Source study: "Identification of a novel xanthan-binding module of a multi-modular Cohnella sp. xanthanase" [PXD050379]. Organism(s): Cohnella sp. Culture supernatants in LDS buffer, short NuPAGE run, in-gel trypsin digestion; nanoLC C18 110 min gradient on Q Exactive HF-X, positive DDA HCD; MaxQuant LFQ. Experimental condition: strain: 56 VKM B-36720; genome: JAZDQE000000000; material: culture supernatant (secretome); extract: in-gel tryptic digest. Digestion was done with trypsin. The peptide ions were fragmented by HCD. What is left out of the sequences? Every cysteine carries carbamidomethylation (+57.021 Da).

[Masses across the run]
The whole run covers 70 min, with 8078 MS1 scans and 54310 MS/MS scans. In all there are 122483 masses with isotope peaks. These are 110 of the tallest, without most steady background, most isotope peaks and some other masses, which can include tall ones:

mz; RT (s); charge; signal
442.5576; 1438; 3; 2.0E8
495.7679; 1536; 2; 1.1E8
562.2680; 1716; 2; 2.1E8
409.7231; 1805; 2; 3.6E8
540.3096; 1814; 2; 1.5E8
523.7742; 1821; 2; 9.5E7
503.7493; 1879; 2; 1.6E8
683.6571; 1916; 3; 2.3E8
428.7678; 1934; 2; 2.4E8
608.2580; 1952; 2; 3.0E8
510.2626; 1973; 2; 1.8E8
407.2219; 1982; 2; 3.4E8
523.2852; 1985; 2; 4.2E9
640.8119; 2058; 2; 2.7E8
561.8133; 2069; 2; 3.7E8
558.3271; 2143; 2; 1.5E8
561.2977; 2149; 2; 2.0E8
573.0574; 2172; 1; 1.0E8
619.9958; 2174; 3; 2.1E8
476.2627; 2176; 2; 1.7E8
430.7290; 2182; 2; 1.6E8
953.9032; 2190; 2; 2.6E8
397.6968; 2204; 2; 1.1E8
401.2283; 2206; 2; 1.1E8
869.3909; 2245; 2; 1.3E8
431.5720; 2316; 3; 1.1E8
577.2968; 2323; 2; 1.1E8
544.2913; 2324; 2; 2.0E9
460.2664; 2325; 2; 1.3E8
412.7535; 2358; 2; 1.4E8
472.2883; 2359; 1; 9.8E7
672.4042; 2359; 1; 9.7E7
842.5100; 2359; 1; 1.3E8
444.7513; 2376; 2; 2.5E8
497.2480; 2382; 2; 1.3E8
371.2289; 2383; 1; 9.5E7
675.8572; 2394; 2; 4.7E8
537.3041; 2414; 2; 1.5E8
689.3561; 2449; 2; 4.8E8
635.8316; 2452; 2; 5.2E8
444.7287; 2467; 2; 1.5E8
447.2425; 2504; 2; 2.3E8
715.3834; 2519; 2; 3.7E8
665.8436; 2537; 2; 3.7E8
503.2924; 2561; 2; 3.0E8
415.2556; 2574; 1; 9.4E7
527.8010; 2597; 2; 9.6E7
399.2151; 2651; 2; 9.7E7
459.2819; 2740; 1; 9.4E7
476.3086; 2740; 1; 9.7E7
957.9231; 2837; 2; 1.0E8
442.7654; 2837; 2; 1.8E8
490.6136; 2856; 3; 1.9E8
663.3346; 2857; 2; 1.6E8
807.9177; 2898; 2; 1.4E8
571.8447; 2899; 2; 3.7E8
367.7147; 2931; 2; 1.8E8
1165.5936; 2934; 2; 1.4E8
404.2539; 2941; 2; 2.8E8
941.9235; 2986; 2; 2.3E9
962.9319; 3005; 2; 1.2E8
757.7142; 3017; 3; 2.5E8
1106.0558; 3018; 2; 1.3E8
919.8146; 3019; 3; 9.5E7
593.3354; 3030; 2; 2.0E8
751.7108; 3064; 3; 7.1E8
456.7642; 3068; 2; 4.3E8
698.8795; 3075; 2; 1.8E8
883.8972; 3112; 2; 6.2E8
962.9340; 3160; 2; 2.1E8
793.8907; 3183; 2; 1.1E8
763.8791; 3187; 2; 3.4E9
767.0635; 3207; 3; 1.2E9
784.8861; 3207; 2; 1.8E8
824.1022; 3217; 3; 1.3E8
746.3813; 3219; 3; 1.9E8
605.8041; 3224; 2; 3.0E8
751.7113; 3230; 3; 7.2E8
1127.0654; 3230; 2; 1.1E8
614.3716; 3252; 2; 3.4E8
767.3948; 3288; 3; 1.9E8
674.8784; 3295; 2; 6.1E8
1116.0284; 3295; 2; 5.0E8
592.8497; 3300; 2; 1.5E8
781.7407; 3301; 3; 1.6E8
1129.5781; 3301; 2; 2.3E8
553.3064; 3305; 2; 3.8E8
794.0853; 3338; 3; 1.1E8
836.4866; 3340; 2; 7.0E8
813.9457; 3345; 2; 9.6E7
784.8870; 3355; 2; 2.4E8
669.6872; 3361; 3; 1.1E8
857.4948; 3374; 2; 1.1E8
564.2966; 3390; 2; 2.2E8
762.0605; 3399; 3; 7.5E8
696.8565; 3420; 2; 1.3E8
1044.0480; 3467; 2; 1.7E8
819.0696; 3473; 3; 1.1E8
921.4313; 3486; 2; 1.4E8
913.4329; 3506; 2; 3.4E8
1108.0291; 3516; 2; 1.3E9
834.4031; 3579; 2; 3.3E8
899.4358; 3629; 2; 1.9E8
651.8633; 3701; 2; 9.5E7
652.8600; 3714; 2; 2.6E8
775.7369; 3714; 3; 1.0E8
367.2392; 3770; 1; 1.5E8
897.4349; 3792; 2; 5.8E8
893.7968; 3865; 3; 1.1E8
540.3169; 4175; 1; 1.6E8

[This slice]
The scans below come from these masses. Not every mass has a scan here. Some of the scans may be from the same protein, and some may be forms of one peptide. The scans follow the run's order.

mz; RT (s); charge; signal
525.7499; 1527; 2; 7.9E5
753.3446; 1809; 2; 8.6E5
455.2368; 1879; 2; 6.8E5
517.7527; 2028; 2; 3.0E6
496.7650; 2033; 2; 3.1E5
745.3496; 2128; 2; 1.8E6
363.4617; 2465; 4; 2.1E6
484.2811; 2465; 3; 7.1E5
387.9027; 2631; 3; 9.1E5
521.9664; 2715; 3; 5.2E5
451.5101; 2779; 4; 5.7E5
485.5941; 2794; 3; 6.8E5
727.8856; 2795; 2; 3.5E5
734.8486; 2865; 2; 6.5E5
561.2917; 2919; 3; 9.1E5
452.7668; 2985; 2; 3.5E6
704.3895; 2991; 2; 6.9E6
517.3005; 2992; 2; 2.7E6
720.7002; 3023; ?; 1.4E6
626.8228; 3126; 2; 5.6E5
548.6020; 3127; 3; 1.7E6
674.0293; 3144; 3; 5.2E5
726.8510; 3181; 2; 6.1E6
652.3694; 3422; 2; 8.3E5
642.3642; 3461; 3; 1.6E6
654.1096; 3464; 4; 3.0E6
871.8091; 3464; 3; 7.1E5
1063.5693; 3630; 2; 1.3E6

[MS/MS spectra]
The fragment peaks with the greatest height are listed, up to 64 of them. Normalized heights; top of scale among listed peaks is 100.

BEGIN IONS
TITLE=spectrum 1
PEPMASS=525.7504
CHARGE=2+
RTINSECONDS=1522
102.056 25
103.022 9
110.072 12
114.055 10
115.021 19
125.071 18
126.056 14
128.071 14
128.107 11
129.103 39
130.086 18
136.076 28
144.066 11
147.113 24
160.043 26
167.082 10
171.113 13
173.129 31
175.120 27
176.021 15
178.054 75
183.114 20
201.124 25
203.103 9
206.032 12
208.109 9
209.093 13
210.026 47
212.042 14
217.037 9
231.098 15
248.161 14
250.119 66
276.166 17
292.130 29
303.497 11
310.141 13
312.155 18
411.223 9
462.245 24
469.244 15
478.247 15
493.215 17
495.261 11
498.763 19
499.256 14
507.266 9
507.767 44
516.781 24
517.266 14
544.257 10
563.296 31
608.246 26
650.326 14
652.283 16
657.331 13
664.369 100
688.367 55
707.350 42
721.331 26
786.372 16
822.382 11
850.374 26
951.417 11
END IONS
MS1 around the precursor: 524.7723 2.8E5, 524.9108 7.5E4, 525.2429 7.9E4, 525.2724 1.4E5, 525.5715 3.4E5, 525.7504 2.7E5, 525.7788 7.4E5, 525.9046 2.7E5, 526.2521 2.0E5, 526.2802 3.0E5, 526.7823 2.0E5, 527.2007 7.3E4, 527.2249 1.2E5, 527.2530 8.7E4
Candidate peptides: {"VTEIDNM(ox)GR": 0.99}
Matched peaks: 175.120 y1; 493.215 y4; 608.246 y5; 721.331 y6; 850.374 y7; 951.417 y8; 201.124 b2; 657.331 y6-CH4SO; 786.372 y7-CH4SO; 183.114 b2-H2O; 312.155 b3-H2O; 173.129 a2; 102.056 E immonium

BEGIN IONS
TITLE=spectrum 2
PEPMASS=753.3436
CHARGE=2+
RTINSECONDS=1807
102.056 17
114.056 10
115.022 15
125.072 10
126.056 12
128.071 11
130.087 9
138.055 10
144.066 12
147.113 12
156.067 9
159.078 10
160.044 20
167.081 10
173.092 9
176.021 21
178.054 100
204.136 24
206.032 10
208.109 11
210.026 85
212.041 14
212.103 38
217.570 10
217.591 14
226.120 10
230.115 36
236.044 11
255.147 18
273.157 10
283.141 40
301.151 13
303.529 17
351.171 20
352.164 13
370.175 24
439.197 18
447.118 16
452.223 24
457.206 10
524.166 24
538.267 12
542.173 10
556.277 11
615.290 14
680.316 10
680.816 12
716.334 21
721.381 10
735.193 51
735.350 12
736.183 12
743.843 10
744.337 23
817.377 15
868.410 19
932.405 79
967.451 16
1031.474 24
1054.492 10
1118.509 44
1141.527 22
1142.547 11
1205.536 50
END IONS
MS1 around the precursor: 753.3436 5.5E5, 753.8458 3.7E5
Candidate peptides: no confident match

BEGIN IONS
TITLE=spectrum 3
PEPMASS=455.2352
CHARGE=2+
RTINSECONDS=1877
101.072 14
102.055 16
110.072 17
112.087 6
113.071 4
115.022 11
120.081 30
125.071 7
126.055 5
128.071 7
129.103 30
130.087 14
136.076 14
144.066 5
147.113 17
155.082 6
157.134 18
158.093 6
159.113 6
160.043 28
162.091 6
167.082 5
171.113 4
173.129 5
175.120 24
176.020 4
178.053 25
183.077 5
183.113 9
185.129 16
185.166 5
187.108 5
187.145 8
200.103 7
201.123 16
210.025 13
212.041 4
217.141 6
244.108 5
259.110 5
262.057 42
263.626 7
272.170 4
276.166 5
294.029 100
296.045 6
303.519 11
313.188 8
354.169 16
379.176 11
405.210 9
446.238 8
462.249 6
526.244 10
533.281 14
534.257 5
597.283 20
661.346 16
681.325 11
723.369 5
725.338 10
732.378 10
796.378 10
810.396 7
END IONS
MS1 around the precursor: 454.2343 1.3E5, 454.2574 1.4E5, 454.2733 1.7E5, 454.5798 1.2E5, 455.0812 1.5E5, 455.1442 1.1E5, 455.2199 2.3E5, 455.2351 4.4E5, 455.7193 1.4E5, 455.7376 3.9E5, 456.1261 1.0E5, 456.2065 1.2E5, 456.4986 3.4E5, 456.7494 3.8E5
Candidate peptides: {"IAQAFGM(ox)R": 0.99}
Matched peaks: 175.120 y1; 379.176 y3; 526.244 y4; 263.626 y4^2; 597.283 y5; 725.338 y6; 796.378 y7; 185.129 b2; 313.188 b3; 158.093 y1-NH3; 462.249 y4-CH4SO; 533.281 y5-CH4SO; 661.346 y6-CH4SO; 732.378 y7-CH4SO; 157.134 a2; 101.072 Q immonium; 112.087 R-NH3 immonium; 120.081 F immonium

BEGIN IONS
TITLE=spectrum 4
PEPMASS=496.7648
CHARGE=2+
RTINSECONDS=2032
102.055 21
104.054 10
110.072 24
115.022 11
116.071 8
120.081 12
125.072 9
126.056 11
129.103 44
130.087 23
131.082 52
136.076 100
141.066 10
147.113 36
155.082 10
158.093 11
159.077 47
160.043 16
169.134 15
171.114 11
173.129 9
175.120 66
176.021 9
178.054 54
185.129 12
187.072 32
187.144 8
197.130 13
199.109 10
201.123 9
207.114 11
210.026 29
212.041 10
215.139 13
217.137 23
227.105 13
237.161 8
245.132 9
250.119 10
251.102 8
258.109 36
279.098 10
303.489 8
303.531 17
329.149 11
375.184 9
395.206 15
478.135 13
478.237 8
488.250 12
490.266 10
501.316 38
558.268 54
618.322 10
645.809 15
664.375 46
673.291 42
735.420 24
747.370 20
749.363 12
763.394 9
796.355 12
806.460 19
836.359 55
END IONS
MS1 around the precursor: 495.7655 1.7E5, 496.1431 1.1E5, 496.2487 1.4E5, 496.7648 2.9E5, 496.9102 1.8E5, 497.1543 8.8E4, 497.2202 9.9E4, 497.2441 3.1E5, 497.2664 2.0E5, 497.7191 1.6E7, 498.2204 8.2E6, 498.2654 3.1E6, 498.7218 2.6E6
Candidate peptides: {"GEAAYGVVAR": 0.99}
Matched peaks: 175.120 y1; 501.316 y5; 664.375 y6; 735.420 y7; 806.460 y8; 187.072 b2; 258.109 b3; 329.149 b4; 747.370 b8; 158.093 y1-NH3; 159.077 a2; 488.250 prec-NH3^2; 102.055 E immonium; 136.076 Y immonium

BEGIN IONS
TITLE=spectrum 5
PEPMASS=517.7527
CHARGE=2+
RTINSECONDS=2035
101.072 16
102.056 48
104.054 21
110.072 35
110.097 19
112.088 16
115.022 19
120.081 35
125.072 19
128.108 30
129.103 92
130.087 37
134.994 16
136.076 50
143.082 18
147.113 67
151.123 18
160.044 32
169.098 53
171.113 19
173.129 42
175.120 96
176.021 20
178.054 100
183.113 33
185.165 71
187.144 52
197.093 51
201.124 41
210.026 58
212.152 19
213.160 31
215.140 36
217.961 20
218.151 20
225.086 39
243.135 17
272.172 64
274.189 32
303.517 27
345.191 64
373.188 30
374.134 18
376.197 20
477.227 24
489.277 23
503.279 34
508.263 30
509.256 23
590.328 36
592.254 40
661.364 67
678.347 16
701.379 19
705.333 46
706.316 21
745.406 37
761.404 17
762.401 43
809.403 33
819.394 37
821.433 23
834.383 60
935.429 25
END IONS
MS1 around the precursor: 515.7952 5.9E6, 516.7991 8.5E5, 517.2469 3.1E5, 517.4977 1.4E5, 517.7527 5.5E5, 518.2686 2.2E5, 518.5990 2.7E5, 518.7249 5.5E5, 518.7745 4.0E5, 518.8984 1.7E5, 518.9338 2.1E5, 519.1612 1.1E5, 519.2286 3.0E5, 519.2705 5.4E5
Compared with scan 1, this peptide measures about 16.00 Da lighter. The peaks in common include that scan's b2 and y1. Shifted by that mass: scan 1's y4 to 477.227, y5 to 592.254, y6 to 705.333, y7 to 834.383, y8 to 935.429.
Candidate peptides: {"VTEIDNMGR": 0.99}
Matched peaks: 175.120 y1; 477.227 y4; 592.254 y5; 705.333 y6; 834.383 y7; 935.429 y8; 201.124 b2; 183.113 b2-H2O; 173.129 a2; 102.056 E immonium; 104.054 M immonium; 112.088 R-NH3 immonium

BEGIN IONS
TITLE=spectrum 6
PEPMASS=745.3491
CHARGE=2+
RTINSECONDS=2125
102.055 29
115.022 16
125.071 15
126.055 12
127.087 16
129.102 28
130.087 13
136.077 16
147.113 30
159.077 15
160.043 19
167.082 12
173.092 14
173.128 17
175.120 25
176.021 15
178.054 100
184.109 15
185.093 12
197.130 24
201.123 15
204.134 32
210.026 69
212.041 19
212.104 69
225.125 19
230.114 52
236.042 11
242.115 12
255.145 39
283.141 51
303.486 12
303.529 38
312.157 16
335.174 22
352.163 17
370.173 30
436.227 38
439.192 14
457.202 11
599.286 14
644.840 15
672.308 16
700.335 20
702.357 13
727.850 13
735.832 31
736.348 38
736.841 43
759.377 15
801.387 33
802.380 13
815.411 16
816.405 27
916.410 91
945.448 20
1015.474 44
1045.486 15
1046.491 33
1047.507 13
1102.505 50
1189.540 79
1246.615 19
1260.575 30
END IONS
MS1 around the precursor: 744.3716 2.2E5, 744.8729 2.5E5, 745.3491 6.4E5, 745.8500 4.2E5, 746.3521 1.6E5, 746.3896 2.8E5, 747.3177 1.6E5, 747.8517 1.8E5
Candidate peptides: no confident match

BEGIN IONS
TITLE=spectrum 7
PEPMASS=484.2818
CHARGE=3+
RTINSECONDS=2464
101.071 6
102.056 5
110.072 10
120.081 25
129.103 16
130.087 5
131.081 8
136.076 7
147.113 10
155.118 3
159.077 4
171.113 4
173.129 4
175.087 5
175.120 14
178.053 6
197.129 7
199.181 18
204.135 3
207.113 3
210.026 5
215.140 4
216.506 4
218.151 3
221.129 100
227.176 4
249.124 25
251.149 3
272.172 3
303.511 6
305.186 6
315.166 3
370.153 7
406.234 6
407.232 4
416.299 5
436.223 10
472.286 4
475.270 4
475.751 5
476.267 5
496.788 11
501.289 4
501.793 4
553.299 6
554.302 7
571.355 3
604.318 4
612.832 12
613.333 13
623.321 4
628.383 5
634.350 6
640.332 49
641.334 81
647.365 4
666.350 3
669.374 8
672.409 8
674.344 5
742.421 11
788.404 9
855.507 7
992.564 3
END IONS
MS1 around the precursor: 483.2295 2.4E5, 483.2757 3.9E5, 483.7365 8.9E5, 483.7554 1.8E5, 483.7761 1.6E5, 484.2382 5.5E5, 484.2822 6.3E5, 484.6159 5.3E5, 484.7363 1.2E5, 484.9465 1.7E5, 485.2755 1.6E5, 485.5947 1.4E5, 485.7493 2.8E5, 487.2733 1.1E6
Candidate peptides: {"IITMHINPDKIR": 0.99}
Matched peaks: 175.120 y1; 416.299 y3; 628.383 y5; 742.421 y6; 855.507 y7; 992.564 y8; 496.788 y8^2; 612.832 y10^2; 669.374 y11^2; 227.176 b2; 553.299 y9-H2O^2; 604.318 y10-NH3^2; 199.181 a2; 110.072 H immonium; 613.333 y10^2 isotope

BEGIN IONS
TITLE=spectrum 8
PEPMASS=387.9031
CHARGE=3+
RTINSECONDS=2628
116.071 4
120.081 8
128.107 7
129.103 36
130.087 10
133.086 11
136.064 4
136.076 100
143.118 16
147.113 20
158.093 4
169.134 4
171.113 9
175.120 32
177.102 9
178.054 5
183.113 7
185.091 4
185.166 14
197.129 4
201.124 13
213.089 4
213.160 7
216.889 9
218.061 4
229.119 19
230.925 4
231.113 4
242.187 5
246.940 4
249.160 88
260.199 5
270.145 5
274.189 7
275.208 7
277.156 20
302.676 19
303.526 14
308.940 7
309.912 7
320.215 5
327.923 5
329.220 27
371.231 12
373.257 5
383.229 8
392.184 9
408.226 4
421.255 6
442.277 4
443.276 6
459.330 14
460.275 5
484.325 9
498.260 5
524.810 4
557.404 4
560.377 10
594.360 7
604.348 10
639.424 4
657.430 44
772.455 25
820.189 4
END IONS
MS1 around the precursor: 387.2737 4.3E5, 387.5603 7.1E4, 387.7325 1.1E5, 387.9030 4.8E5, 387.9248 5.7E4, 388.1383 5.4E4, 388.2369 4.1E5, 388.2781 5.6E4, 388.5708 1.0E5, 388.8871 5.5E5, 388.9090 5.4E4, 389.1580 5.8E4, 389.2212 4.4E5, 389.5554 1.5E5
Candidate peptides: {"LYIDPTALKK": 0.99}
Matched peaks: 147.113 y1; 275.208 y2; 459.330 y4; 560.377 y5; 657.430 y6; 329.220 y6^2; 772.455 y7; 443.276 y8^2; 524.810 y9^2; 277.156 b2; 129.103 y1-H2O; 130.087 y1-NH3; 639.424 y6-H2O; 320.215 y6-H2O^2; 249.160 a2; 185.091 int. DP-CO; 201.124 int. ID-CO; 213.089 int. DP; 229.119 int. ID; 242.187 int. LK; 270.145 int. PTA; 383.229 int. PTAL; 392.184 int. YID; 136.076 Y immonium

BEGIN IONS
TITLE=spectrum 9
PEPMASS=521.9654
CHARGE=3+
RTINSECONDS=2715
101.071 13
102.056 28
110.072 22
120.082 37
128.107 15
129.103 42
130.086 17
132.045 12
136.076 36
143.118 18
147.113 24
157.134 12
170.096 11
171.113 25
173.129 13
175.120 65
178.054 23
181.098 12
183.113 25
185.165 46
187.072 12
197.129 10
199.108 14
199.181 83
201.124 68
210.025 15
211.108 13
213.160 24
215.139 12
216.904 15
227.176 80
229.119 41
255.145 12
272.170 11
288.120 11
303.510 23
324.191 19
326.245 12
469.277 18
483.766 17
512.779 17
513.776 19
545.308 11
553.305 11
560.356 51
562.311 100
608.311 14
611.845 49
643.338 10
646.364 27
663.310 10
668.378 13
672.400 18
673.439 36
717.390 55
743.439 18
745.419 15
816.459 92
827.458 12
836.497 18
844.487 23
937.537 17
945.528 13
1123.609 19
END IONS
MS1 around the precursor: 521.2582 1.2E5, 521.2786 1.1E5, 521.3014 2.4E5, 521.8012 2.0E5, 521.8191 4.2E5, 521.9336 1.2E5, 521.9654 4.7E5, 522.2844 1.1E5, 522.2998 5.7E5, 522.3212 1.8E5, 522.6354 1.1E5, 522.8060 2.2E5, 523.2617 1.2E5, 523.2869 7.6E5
Candidate peptides: {"EVIVGETYLGTVKR": 0.99}
Matched peaks: 175.120 y1; 560.356 y5; 673.439 y6; 836.497 y7; 937.537 y8; 469.277 y8^2; 1123.609 y10; 562.311 y10^2; 611.845 y11^2; 668.378 y12^2; 229.119 b2; 272.170 y5-NH3^2; 553.305 y10-H2O^2; 211.108 b2-H2O; 324.191 b3-H2O; 102.056 a1; 201.124 a2; 288.120 int. GET; 136.076 Y immonium

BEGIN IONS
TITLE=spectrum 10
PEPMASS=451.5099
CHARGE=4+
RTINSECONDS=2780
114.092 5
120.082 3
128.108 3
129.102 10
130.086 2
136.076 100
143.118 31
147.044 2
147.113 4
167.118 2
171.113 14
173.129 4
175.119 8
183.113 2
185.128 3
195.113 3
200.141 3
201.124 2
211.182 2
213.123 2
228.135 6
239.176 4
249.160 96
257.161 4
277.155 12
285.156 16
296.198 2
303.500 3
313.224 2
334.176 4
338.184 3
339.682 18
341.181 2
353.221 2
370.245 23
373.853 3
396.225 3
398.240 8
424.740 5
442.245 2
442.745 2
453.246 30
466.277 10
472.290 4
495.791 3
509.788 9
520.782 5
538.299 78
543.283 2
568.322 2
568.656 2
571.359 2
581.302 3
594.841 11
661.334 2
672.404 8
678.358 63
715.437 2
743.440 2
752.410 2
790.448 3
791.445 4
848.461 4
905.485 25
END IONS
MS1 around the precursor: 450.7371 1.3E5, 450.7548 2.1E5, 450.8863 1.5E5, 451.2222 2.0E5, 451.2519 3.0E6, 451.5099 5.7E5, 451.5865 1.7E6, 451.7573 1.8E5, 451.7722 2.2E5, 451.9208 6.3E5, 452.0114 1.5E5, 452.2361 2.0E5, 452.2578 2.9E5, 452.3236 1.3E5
Candidate peptides: {"VAKVEDAVAIGDKIM(ox)VK selected as M+1": 0.35}
Matched peaks: 147.113 y1; 495.791 y9^2; 752.410 y14^2; 568.322 y16^3; 171.113 b2; 442.245 b9^2; 129.102 y1-H2O; 130.086 y1-NH3; 143.118 a2; 442.745 b9^2 isotope; 568.656 y16^3 isotope

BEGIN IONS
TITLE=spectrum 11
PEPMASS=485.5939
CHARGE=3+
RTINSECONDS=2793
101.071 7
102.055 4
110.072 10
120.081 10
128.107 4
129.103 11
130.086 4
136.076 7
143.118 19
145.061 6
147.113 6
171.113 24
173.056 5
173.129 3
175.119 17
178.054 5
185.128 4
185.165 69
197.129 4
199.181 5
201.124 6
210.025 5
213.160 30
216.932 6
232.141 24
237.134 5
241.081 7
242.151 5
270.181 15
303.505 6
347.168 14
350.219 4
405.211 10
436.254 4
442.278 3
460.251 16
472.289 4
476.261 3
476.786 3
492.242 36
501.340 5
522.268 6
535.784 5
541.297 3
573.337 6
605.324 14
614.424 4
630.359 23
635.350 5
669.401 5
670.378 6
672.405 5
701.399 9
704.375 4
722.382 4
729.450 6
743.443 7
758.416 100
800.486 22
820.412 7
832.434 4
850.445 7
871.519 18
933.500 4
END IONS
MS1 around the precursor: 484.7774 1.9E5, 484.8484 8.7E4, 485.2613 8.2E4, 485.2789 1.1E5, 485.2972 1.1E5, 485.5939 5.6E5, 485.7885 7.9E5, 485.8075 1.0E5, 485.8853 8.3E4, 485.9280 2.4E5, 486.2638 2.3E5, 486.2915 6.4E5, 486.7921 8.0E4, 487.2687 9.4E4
Candidate peptides: {"DGLVHISQLSTER": 0.99}
Matched peaks: 175.119 y1; 405.211 y3; 492.242 y4; 605.324 y5; 820.412 y7; 933.500 y8; 535.784 y9^2; 670.378 y12^2; 173.056 b2; 522.268 b5; 635.350 b6; 722.382 b7; 850.445 b8; 704.375 b7-H2O; 832.434 b8-H2O; 145.061 a2; 270.181 int. GLV; 350.219 int. LVH; 101.071 Q immonium; 102.055 E immonium; 110.072 H immonium

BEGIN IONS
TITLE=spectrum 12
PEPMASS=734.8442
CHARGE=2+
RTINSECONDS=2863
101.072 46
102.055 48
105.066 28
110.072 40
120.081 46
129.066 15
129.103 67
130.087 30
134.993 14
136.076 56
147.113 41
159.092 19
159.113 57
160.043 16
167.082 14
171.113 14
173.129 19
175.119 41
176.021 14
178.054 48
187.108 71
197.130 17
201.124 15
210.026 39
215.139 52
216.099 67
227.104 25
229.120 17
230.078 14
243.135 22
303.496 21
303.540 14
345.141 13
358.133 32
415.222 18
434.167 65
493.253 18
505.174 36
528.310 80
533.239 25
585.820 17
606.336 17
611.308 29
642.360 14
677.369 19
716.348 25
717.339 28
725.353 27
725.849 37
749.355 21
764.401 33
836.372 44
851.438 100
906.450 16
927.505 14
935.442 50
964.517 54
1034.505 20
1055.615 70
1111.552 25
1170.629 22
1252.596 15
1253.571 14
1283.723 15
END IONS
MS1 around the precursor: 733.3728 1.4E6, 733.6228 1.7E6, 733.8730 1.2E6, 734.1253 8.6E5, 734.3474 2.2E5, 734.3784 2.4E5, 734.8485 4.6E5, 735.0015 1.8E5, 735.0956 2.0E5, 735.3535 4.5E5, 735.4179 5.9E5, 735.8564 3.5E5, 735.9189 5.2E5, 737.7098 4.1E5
Candidate peptides: {"NDQM(ox)ISSALNGFR": 0.90}
Matched peaks: 175.119 y1; 493.253 y4; 606.336 y5; 677.369 y6; 764.401 y7; 851.438 y8; 964.517 y9; 1111.552 y10; 230.078 b2; 358.133 b3; 505.174 b4; 611.308 y11-H2O^2; 725.849 prec-H2O^2; 101.072 Q immonium; 120.081 F immonium

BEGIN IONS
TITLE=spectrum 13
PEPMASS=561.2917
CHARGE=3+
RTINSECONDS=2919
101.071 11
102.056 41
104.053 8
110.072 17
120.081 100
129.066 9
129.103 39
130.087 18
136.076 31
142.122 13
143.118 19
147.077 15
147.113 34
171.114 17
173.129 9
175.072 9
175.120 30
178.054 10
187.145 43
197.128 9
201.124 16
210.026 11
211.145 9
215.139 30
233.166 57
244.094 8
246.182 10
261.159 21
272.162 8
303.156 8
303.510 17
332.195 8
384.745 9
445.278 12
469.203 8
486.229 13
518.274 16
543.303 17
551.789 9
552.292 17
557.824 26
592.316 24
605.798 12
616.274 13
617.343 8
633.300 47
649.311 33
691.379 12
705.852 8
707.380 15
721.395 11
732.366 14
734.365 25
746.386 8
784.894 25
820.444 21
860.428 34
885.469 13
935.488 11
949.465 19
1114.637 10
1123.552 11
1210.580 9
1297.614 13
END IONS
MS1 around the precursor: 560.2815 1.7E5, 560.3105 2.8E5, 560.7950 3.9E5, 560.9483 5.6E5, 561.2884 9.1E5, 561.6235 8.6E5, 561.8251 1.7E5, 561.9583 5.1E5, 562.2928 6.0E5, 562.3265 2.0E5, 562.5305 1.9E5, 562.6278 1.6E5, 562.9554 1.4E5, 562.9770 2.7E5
Candidate peptides: {"ITGLASGM(ox)DIDSMVKK": 0.95}
Matched peaks: 147.113 y1; 707.380 y6; 935.488 y8; 1297.614 y12; 649.311 y12^2; 705.852 y13^2; 734.365 y14^2; 784.894 y15^2; 215.139 b2; 272.162 b3; 129.103 y1-H2O; 130.087 y1-NH3; 197.128 b2-H2O; 187.145 a2; 104.053 M immonium
Probably mixed in: KQDNFVEEVM(ox)AQVK (3+), giving 246.182 y2; 445.278 y4; 486.229 b4; 592.316 y5; 633.300 b5; 691.379 y6; 732.366 b6; 949.465 y8

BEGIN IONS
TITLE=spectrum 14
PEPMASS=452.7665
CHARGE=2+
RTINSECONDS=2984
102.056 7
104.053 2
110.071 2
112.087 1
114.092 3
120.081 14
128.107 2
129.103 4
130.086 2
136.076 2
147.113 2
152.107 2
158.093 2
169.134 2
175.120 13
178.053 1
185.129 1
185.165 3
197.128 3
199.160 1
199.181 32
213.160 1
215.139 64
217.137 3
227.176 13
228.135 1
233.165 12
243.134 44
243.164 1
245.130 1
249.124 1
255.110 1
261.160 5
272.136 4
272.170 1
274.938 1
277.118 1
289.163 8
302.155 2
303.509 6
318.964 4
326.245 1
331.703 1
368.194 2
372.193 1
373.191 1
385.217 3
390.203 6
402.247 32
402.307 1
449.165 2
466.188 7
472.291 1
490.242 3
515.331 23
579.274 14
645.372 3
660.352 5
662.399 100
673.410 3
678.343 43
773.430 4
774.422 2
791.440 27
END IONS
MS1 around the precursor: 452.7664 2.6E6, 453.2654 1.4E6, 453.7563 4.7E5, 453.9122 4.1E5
Candidate peptides: {"LIVICMR": 0.90}
Matched peaks: 175.120 y1; 466.188 y3; 579.274 y4; 678.343 y5; 227.176 b2; 326.245 b3; 158.093 y1-NH3; 449.165 y3-NH3; 199.181 a2; 373.191 int. VIC; 104.053 M immonium; 112.087 R-NH3 immonium

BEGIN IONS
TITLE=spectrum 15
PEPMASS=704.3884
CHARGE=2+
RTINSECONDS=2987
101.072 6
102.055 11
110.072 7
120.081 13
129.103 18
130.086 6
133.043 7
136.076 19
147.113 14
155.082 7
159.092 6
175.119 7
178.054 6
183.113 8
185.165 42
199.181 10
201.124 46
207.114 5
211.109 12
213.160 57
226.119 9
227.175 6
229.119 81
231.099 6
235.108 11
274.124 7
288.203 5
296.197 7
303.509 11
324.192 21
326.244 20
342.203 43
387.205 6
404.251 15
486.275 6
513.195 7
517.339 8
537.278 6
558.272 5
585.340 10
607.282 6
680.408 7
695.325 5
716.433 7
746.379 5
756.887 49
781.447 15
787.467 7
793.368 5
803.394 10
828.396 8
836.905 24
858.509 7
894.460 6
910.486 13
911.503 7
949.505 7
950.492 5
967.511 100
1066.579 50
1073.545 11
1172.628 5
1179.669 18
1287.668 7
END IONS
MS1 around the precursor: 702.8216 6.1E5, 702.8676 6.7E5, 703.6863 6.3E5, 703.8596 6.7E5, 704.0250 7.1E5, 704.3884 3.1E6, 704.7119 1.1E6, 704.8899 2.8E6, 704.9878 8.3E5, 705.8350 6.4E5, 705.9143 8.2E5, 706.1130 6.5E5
Compared with scan 9, this peptide measures about 156.11 Da lighter. Shared peaks include scan 9's b2. Moved by the same mass: that scan's y5 to 404.251 (y4 here), y6 to 517.339 (y5 here), y10 to 967.511 (y9 here).
Candidate peptides: {"EVIVGETYLGTVK": 0.90}
Matched peaks: 147.113 y1; 404.251 y4; 517.339 y5; 781.447 y7; 910.486 y8; 967.511 y9; 1066.579 y10; 1179.669 y11; 229.119 b2; 342.203 b3; 129.103 y1-H2O; 130.086 y1-NH3; 949.505 y9-H2O; 950.492 y9-NH3; 211.109 b2-H2O; 324.192 b3-H2O; 102.055 a1; 201.124 a2; 185.165 int. VI-CO; 213.160 int. VI; 231.099 int. ET; 136.076 Y immonium

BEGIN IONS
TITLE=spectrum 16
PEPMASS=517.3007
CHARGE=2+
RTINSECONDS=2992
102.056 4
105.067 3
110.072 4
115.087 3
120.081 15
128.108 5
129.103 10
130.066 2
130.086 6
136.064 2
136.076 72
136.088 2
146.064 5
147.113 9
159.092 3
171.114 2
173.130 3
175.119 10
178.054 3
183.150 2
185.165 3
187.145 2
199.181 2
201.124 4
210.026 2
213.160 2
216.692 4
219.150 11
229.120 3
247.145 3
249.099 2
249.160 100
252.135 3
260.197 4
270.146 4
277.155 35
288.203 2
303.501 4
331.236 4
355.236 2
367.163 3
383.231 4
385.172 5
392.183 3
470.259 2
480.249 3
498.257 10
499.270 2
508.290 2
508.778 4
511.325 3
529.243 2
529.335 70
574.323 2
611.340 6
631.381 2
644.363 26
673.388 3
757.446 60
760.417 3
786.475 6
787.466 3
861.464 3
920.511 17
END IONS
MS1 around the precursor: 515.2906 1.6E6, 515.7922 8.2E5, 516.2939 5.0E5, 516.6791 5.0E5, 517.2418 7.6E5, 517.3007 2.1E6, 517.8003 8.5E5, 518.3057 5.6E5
Against scan 8, the neutral mass is about 128.10 Da lighter. Shared peaks include that scan's b2 and y1. Shifted by that mass: that scan's y4 to 331.236 (y3 here), y6 to 529.335 (y5 here), y7 to 644.363 (y6 here).
Candidate peptides: {"LYIDPTALK": 0.99}
Matched peaks: 147.113 y1; 260.197 y2; 331.236 y3; 529.335 y5; 644.363 y6; 757.446 y7; 920.511 y8; 277.155 b2; 129.103 y1-H2O; 130.086 y1-NH3; 511.325 y5-H2O; 249.160 a2; 201.124 int. ID-CO; 229.120 int. ID; 252.135 int. PTA-H2O; 270.146 int. PTA; 383.231 int. PTAL; 385.172 int. DPTA; 392.183 int. YID; 136.076 Y immonium

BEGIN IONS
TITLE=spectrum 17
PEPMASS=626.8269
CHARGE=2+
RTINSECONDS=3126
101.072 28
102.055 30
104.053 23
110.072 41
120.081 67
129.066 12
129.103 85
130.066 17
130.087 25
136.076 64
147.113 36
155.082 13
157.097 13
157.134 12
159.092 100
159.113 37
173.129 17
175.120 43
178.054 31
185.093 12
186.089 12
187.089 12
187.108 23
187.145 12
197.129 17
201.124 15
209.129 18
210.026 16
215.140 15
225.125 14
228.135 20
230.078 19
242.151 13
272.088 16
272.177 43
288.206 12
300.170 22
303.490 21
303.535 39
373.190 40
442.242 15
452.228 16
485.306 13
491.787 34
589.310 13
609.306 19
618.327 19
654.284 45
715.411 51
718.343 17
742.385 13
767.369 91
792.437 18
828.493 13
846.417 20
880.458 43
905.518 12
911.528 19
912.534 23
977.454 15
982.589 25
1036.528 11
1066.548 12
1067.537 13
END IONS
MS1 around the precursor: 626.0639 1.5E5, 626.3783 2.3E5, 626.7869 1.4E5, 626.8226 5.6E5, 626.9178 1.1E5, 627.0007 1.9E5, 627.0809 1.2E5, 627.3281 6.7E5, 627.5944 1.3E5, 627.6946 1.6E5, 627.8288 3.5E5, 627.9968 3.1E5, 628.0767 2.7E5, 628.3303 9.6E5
Candidate peptides: {"SVWIISDNYR": 0.90}
Matched peaks: 175.120 y1; 452.228 y3; 654.284 y5; 767.369 y6; 880.458 y7; 1066.548 y8; 187.108 b2; 373.190 b3; 159.113 a2; 136.076 Y immonium; 159.092 W immonium

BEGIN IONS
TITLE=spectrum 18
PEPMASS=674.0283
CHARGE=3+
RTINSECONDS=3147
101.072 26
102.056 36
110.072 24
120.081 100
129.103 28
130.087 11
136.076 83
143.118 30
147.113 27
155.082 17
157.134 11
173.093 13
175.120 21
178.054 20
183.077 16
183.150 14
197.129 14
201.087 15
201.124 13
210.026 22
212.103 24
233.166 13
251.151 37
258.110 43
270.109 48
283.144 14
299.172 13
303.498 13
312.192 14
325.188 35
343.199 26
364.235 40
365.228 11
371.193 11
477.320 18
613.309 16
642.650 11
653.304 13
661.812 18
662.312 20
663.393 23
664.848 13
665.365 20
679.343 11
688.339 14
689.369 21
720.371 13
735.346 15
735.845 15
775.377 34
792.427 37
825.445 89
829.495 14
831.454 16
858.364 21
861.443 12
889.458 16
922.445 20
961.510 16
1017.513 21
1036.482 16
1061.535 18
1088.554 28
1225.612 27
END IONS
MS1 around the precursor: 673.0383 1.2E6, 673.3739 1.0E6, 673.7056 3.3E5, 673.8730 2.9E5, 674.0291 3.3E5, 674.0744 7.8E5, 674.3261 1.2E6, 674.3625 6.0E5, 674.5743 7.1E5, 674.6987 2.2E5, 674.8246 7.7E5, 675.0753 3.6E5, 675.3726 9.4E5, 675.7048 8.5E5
Candidate peptides: {"EAGIPITIHAGEAAGPFNVR": 0.99}
Matched peaks: 175.120 y1; 689.369 y6; 831.454 y8; 1017.513 y10; 1088.554 y11; 1225.612 y12; 613.309 y12^2; 720.371 y14^2; 825.445 y16^2; 201.087 b2; 258.110 b3; 371.193 b4; 183.077 b2-H2O; 102.056 a1; 173.093 a2; 343.199 a4; 312.192 int. PIT; 110.072 H immonium; 120.081 F immonium

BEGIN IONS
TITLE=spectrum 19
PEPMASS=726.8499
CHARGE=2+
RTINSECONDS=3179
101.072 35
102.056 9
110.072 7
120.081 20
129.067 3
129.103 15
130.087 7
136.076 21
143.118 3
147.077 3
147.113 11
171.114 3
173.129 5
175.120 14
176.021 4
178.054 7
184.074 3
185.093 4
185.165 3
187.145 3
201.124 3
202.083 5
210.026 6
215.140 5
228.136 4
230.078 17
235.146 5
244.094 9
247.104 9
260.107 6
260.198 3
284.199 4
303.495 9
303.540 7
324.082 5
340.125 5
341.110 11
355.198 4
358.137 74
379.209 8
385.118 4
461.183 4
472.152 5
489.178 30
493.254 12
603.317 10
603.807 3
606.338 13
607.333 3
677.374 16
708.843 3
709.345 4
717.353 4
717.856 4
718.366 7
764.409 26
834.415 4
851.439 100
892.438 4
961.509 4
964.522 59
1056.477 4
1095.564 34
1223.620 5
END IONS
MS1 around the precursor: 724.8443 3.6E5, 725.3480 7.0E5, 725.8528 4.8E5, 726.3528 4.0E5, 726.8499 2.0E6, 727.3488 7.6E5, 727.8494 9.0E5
Relative to scan 12, the neutral mass is about 15.99 Da lighter. Recurring here: scan 12's b3, y1, y4, y5, y6, y7, y8 and y9. Moved by the same mass: that scan's b4 to 489.178, y10 to 1095.564.
Candidate peptides: {"NDQMISSALNGFR": 0.99}
Matched peaks: 175.120 y1; 379.209 y3; 493.254 y4; 606.338 y5; 677.374 y6; 764.409 y7; 851.439 y8; 964.522 y9; 1095.564 y10; 1223.620 y11; 230.078 b2; 358.137 b3; 489.178 b4; 834.415 y8-NH3; 603.807 y11-NH3^2; 340.125 b3-H2O; 341.110 b3-NH3; 472.152 b4-NH3; 1056.477 b10-H2O; 202.083 a2; 461.183 a4; 173.129 int. IS-CO; 201.124 int. IS; 228.136 int. LN; 244.094 int. DQ; 260.107 int. QM; 101.072 Q immonium; 120.081 F immonium

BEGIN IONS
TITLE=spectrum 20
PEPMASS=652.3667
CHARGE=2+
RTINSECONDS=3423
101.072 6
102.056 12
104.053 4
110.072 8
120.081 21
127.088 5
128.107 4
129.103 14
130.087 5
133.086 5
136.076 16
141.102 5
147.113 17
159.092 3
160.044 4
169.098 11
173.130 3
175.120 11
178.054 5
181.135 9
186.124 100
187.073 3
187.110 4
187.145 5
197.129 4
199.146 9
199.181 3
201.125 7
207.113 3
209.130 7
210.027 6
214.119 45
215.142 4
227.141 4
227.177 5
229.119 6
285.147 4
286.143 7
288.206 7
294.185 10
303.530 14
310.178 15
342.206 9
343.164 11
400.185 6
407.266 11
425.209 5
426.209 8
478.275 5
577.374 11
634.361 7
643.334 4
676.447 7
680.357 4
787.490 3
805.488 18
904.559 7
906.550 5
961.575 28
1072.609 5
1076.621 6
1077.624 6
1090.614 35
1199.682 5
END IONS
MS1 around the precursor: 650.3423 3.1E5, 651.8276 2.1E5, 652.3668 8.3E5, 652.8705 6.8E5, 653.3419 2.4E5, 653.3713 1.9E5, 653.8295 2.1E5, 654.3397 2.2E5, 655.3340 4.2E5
Candidate peptides: {"NVEGVEVGILFK": 0.99}
Matched peaks: 147.113 y1; 294.185 y2; 407.266 y3; 577.374 y5; 676.447 y6; 805.488 y7; 904.559 y8; 961.575 y9; 1090.614 y10; 214.119 b2; 343.164 b3; 400.185 b4; 129.103 y1-H2O; 130.087 y1-NH3; 787.490 y7-H2O; 1072.609 y10-H2O; 186.124 a2; 187.073 int. EG; 199.181 int. IL-CO; 201.125 int. VE-CO; 227.177 int. IL; 229.119 int. VE; 286.143 int. VEG; 102.056 E immonium; 120.081 F immonium

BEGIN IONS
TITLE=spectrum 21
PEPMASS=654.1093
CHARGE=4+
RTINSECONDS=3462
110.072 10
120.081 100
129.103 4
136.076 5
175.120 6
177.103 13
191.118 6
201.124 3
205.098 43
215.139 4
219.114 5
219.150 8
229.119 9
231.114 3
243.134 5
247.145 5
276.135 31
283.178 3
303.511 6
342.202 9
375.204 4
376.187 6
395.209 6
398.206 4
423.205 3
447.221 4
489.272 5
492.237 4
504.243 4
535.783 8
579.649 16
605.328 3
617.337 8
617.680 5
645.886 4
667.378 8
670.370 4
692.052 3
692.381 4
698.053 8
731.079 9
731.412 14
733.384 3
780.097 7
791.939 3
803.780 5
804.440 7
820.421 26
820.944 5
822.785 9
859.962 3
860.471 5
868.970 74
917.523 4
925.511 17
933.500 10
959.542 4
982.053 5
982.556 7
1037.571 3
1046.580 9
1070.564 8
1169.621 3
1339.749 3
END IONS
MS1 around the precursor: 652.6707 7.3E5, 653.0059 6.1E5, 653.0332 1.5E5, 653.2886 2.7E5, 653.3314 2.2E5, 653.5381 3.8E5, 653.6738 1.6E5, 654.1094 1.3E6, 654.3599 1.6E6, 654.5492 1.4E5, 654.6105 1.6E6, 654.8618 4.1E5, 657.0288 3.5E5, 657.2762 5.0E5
Relative to scan 11, the neutral mass is about 1158.65 Da heavier. The peaks in common include scan 11's y1, y4, y5, y7, y8, y9^2 and y12^2.
Candidate peptides: {"FGAFVEILPGKDGLVHISQLSTER": 0.99}
Matched peaks: 175.120 y1; 492.237 y4; 605.328 y5; 733.384 y6; 820.421 y7; 933.500 y8; 1070.564 y9; 535.783 y9^2; 1169.621 y10; 1339.749 y12; 670.370 y12^2; 791.939 y14^2; 868.970 y16^2; 579.649 y16^3; 925.511 y17^2; 617.337 y17^3; 982.053 y18^2; 1046.580 y19^2; 698.053 y19^3; 731.079 y20^3; 780.097 y21^3; 803.780 y22^3; 822.785 y23^3; 205.098 b2; 276.135 b3; 423.205 b4; 859.962 y16-H2O^2; 1037.571 y19-H2O^2; 177.103 a2; 395.209 a4; 191.118 int. AF-CO; 201.124 int. IS; 215.139 int. EI-CO; 219.114 int. AF; 219.150 int. FV-CO; 229.119 int. VE; 243.134 int. EI; 247.145 int. FV; 283.178 int. PGK; 342.202 int. VEI; 375.204 int. GAFV; 376.187 int. FVE; 398.206 int. PGKD; 447.221 int. AFVE; 489.272 int. FVEI; 110.072 H immonium; 120.081 F immonium; 731.412 y20^3 isotope; 860.471 y16-H2O^2 isotope; 982.556 y18^2 isotope

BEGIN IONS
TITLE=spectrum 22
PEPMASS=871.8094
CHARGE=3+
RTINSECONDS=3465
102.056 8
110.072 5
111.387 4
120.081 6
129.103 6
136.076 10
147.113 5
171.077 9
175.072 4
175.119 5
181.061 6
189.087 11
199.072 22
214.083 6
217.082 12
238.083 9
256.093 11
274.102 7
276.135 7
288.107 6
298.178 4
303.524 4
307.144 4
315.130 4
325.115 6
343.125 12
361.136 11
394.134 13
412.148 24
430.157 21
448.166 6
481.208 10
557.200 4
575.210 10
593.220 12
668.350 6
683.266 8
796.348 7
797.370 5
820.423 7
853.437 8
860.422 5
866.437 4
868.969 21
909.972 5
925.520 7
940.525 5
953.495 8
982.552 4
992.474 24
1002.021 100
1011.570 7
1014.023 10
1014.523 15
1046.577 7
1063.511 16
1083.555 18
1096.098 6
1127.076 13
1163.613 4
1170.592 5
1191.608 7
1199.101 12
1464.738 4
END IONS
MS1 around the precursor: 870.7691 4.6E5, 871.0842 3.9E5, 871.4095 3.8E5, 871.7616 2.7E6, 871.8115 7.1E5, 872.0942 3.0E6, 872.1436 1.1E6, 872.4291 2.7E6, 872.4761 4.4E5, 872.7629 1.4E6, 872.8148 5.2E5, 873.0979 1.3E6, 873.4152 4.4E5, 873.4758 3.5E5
The same neutral mass as scan 21, at another charge and at about the same time. Recurring here: scan 21's b3, y1, y7, y16^2, y17^2 and y19^2.
Candidate peptides: {"FGAFVEILPGKDGLVHISQLSTER": 0.90}
Matched peaks: 175.119 y1; 820.423 y7; 868.969 y16^2; 925.520 y17^2; 1046.577 y19^2; 276.135 b3; 102.056 E immonium; 110.072 H immonium; 120.081 F immonium

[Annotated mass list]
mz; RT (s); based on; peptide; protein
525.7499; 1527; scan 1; VTEIDNM(ox)GR; pnp
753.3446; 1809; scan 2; no label; -
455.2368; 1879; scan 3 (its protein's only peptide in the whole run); IAQAFGM(ox)R; D-2-hydroxyacid dehydrogenase (A0ABT6TMW7) (rests on one peptide)
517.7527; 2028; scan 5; VTEIDNMGR; pnp
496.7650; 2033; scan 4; GEAAYGVVAR; add
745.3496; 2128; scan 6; no label; -
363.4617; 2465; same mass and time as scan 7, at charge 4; IITMHINPDKIR; pnp
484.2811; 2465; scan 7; IITMHINPDKIR; pnp
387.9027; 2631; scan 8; LYIDPTALKK; fliD
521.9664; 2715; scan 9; EVIVGETYLGTVKR; pnp
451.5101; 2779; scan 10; VAKVEDAVAIGDKIM(ox)VK selected as M+1 (only a guess); pnp, if the peptide is right
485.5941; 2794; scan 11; DGLVHISQLSTER; pnp
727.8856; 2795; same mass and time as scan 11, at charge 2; DGLVHISQLSTER; pnp
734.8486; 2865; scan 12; NDQM(ox)ISSALNGFR; fliD
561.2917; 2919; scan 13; ITGLASGM(ox)DIDSMVKK; fliD
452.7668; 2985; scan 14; LIVICMR; add
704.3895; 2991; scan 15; EVIVGETYLGTVK; pnp
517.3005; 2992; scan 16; LYIDPTALK; fliD
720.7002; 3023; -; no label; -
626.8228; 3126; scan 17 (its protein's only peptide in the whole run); SVWIISDNYR; YitT family protein (A0ABT6TTT0) (rests on one peptide)
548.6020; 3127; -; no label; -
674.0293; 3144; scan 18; EAGIPITIHAGEAAGPFNVR; add
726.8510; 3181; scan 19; NDQMISSALNGFR; fliD
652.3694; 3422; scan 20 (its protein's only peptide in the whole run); NVEGVEVGILFK; Bifunctional oligoribonuclease/PAP phosphatase NrnA (A0ABT6TJZ1) (rests on one peptide)
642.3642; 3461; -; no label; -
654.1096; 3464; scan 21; FGAFVEILPGKDGLVHISQLSTER; pnp
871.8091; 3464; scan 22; FGAFVEILPGKDGLVHISQLSTER; pnp
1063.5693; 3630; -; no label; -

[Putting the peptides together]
- Scans 1, 5, 7, 9, 11, 15, 21 and 22: 6 peptides of Polyribonucleotide nucleotidyltransferase (pnp, A0ABT6TIN8, Cohnella hashimotonis). These scans cover residues 554-565, 617-630, 634-657 and 675-683 of its 700 residues. Scan 10 may belong here too.
- Scans 4, 14 and 18: 3 peptides of adenosine deaminase (add, A0ABT6TEQ9, Cohnella hashimotonis). These scans cover residues 127-143 and 191-210 of its 347 residues.
- Scans 8, 12, 13, 16 and 19: 4 peptides of Flagellar hook-associated protein 2 (fliD, A0ABT6TU16, Cohnella hashimotonis). These scans cover residues 5-20, 448-460 and 494-503 of its 616 residues.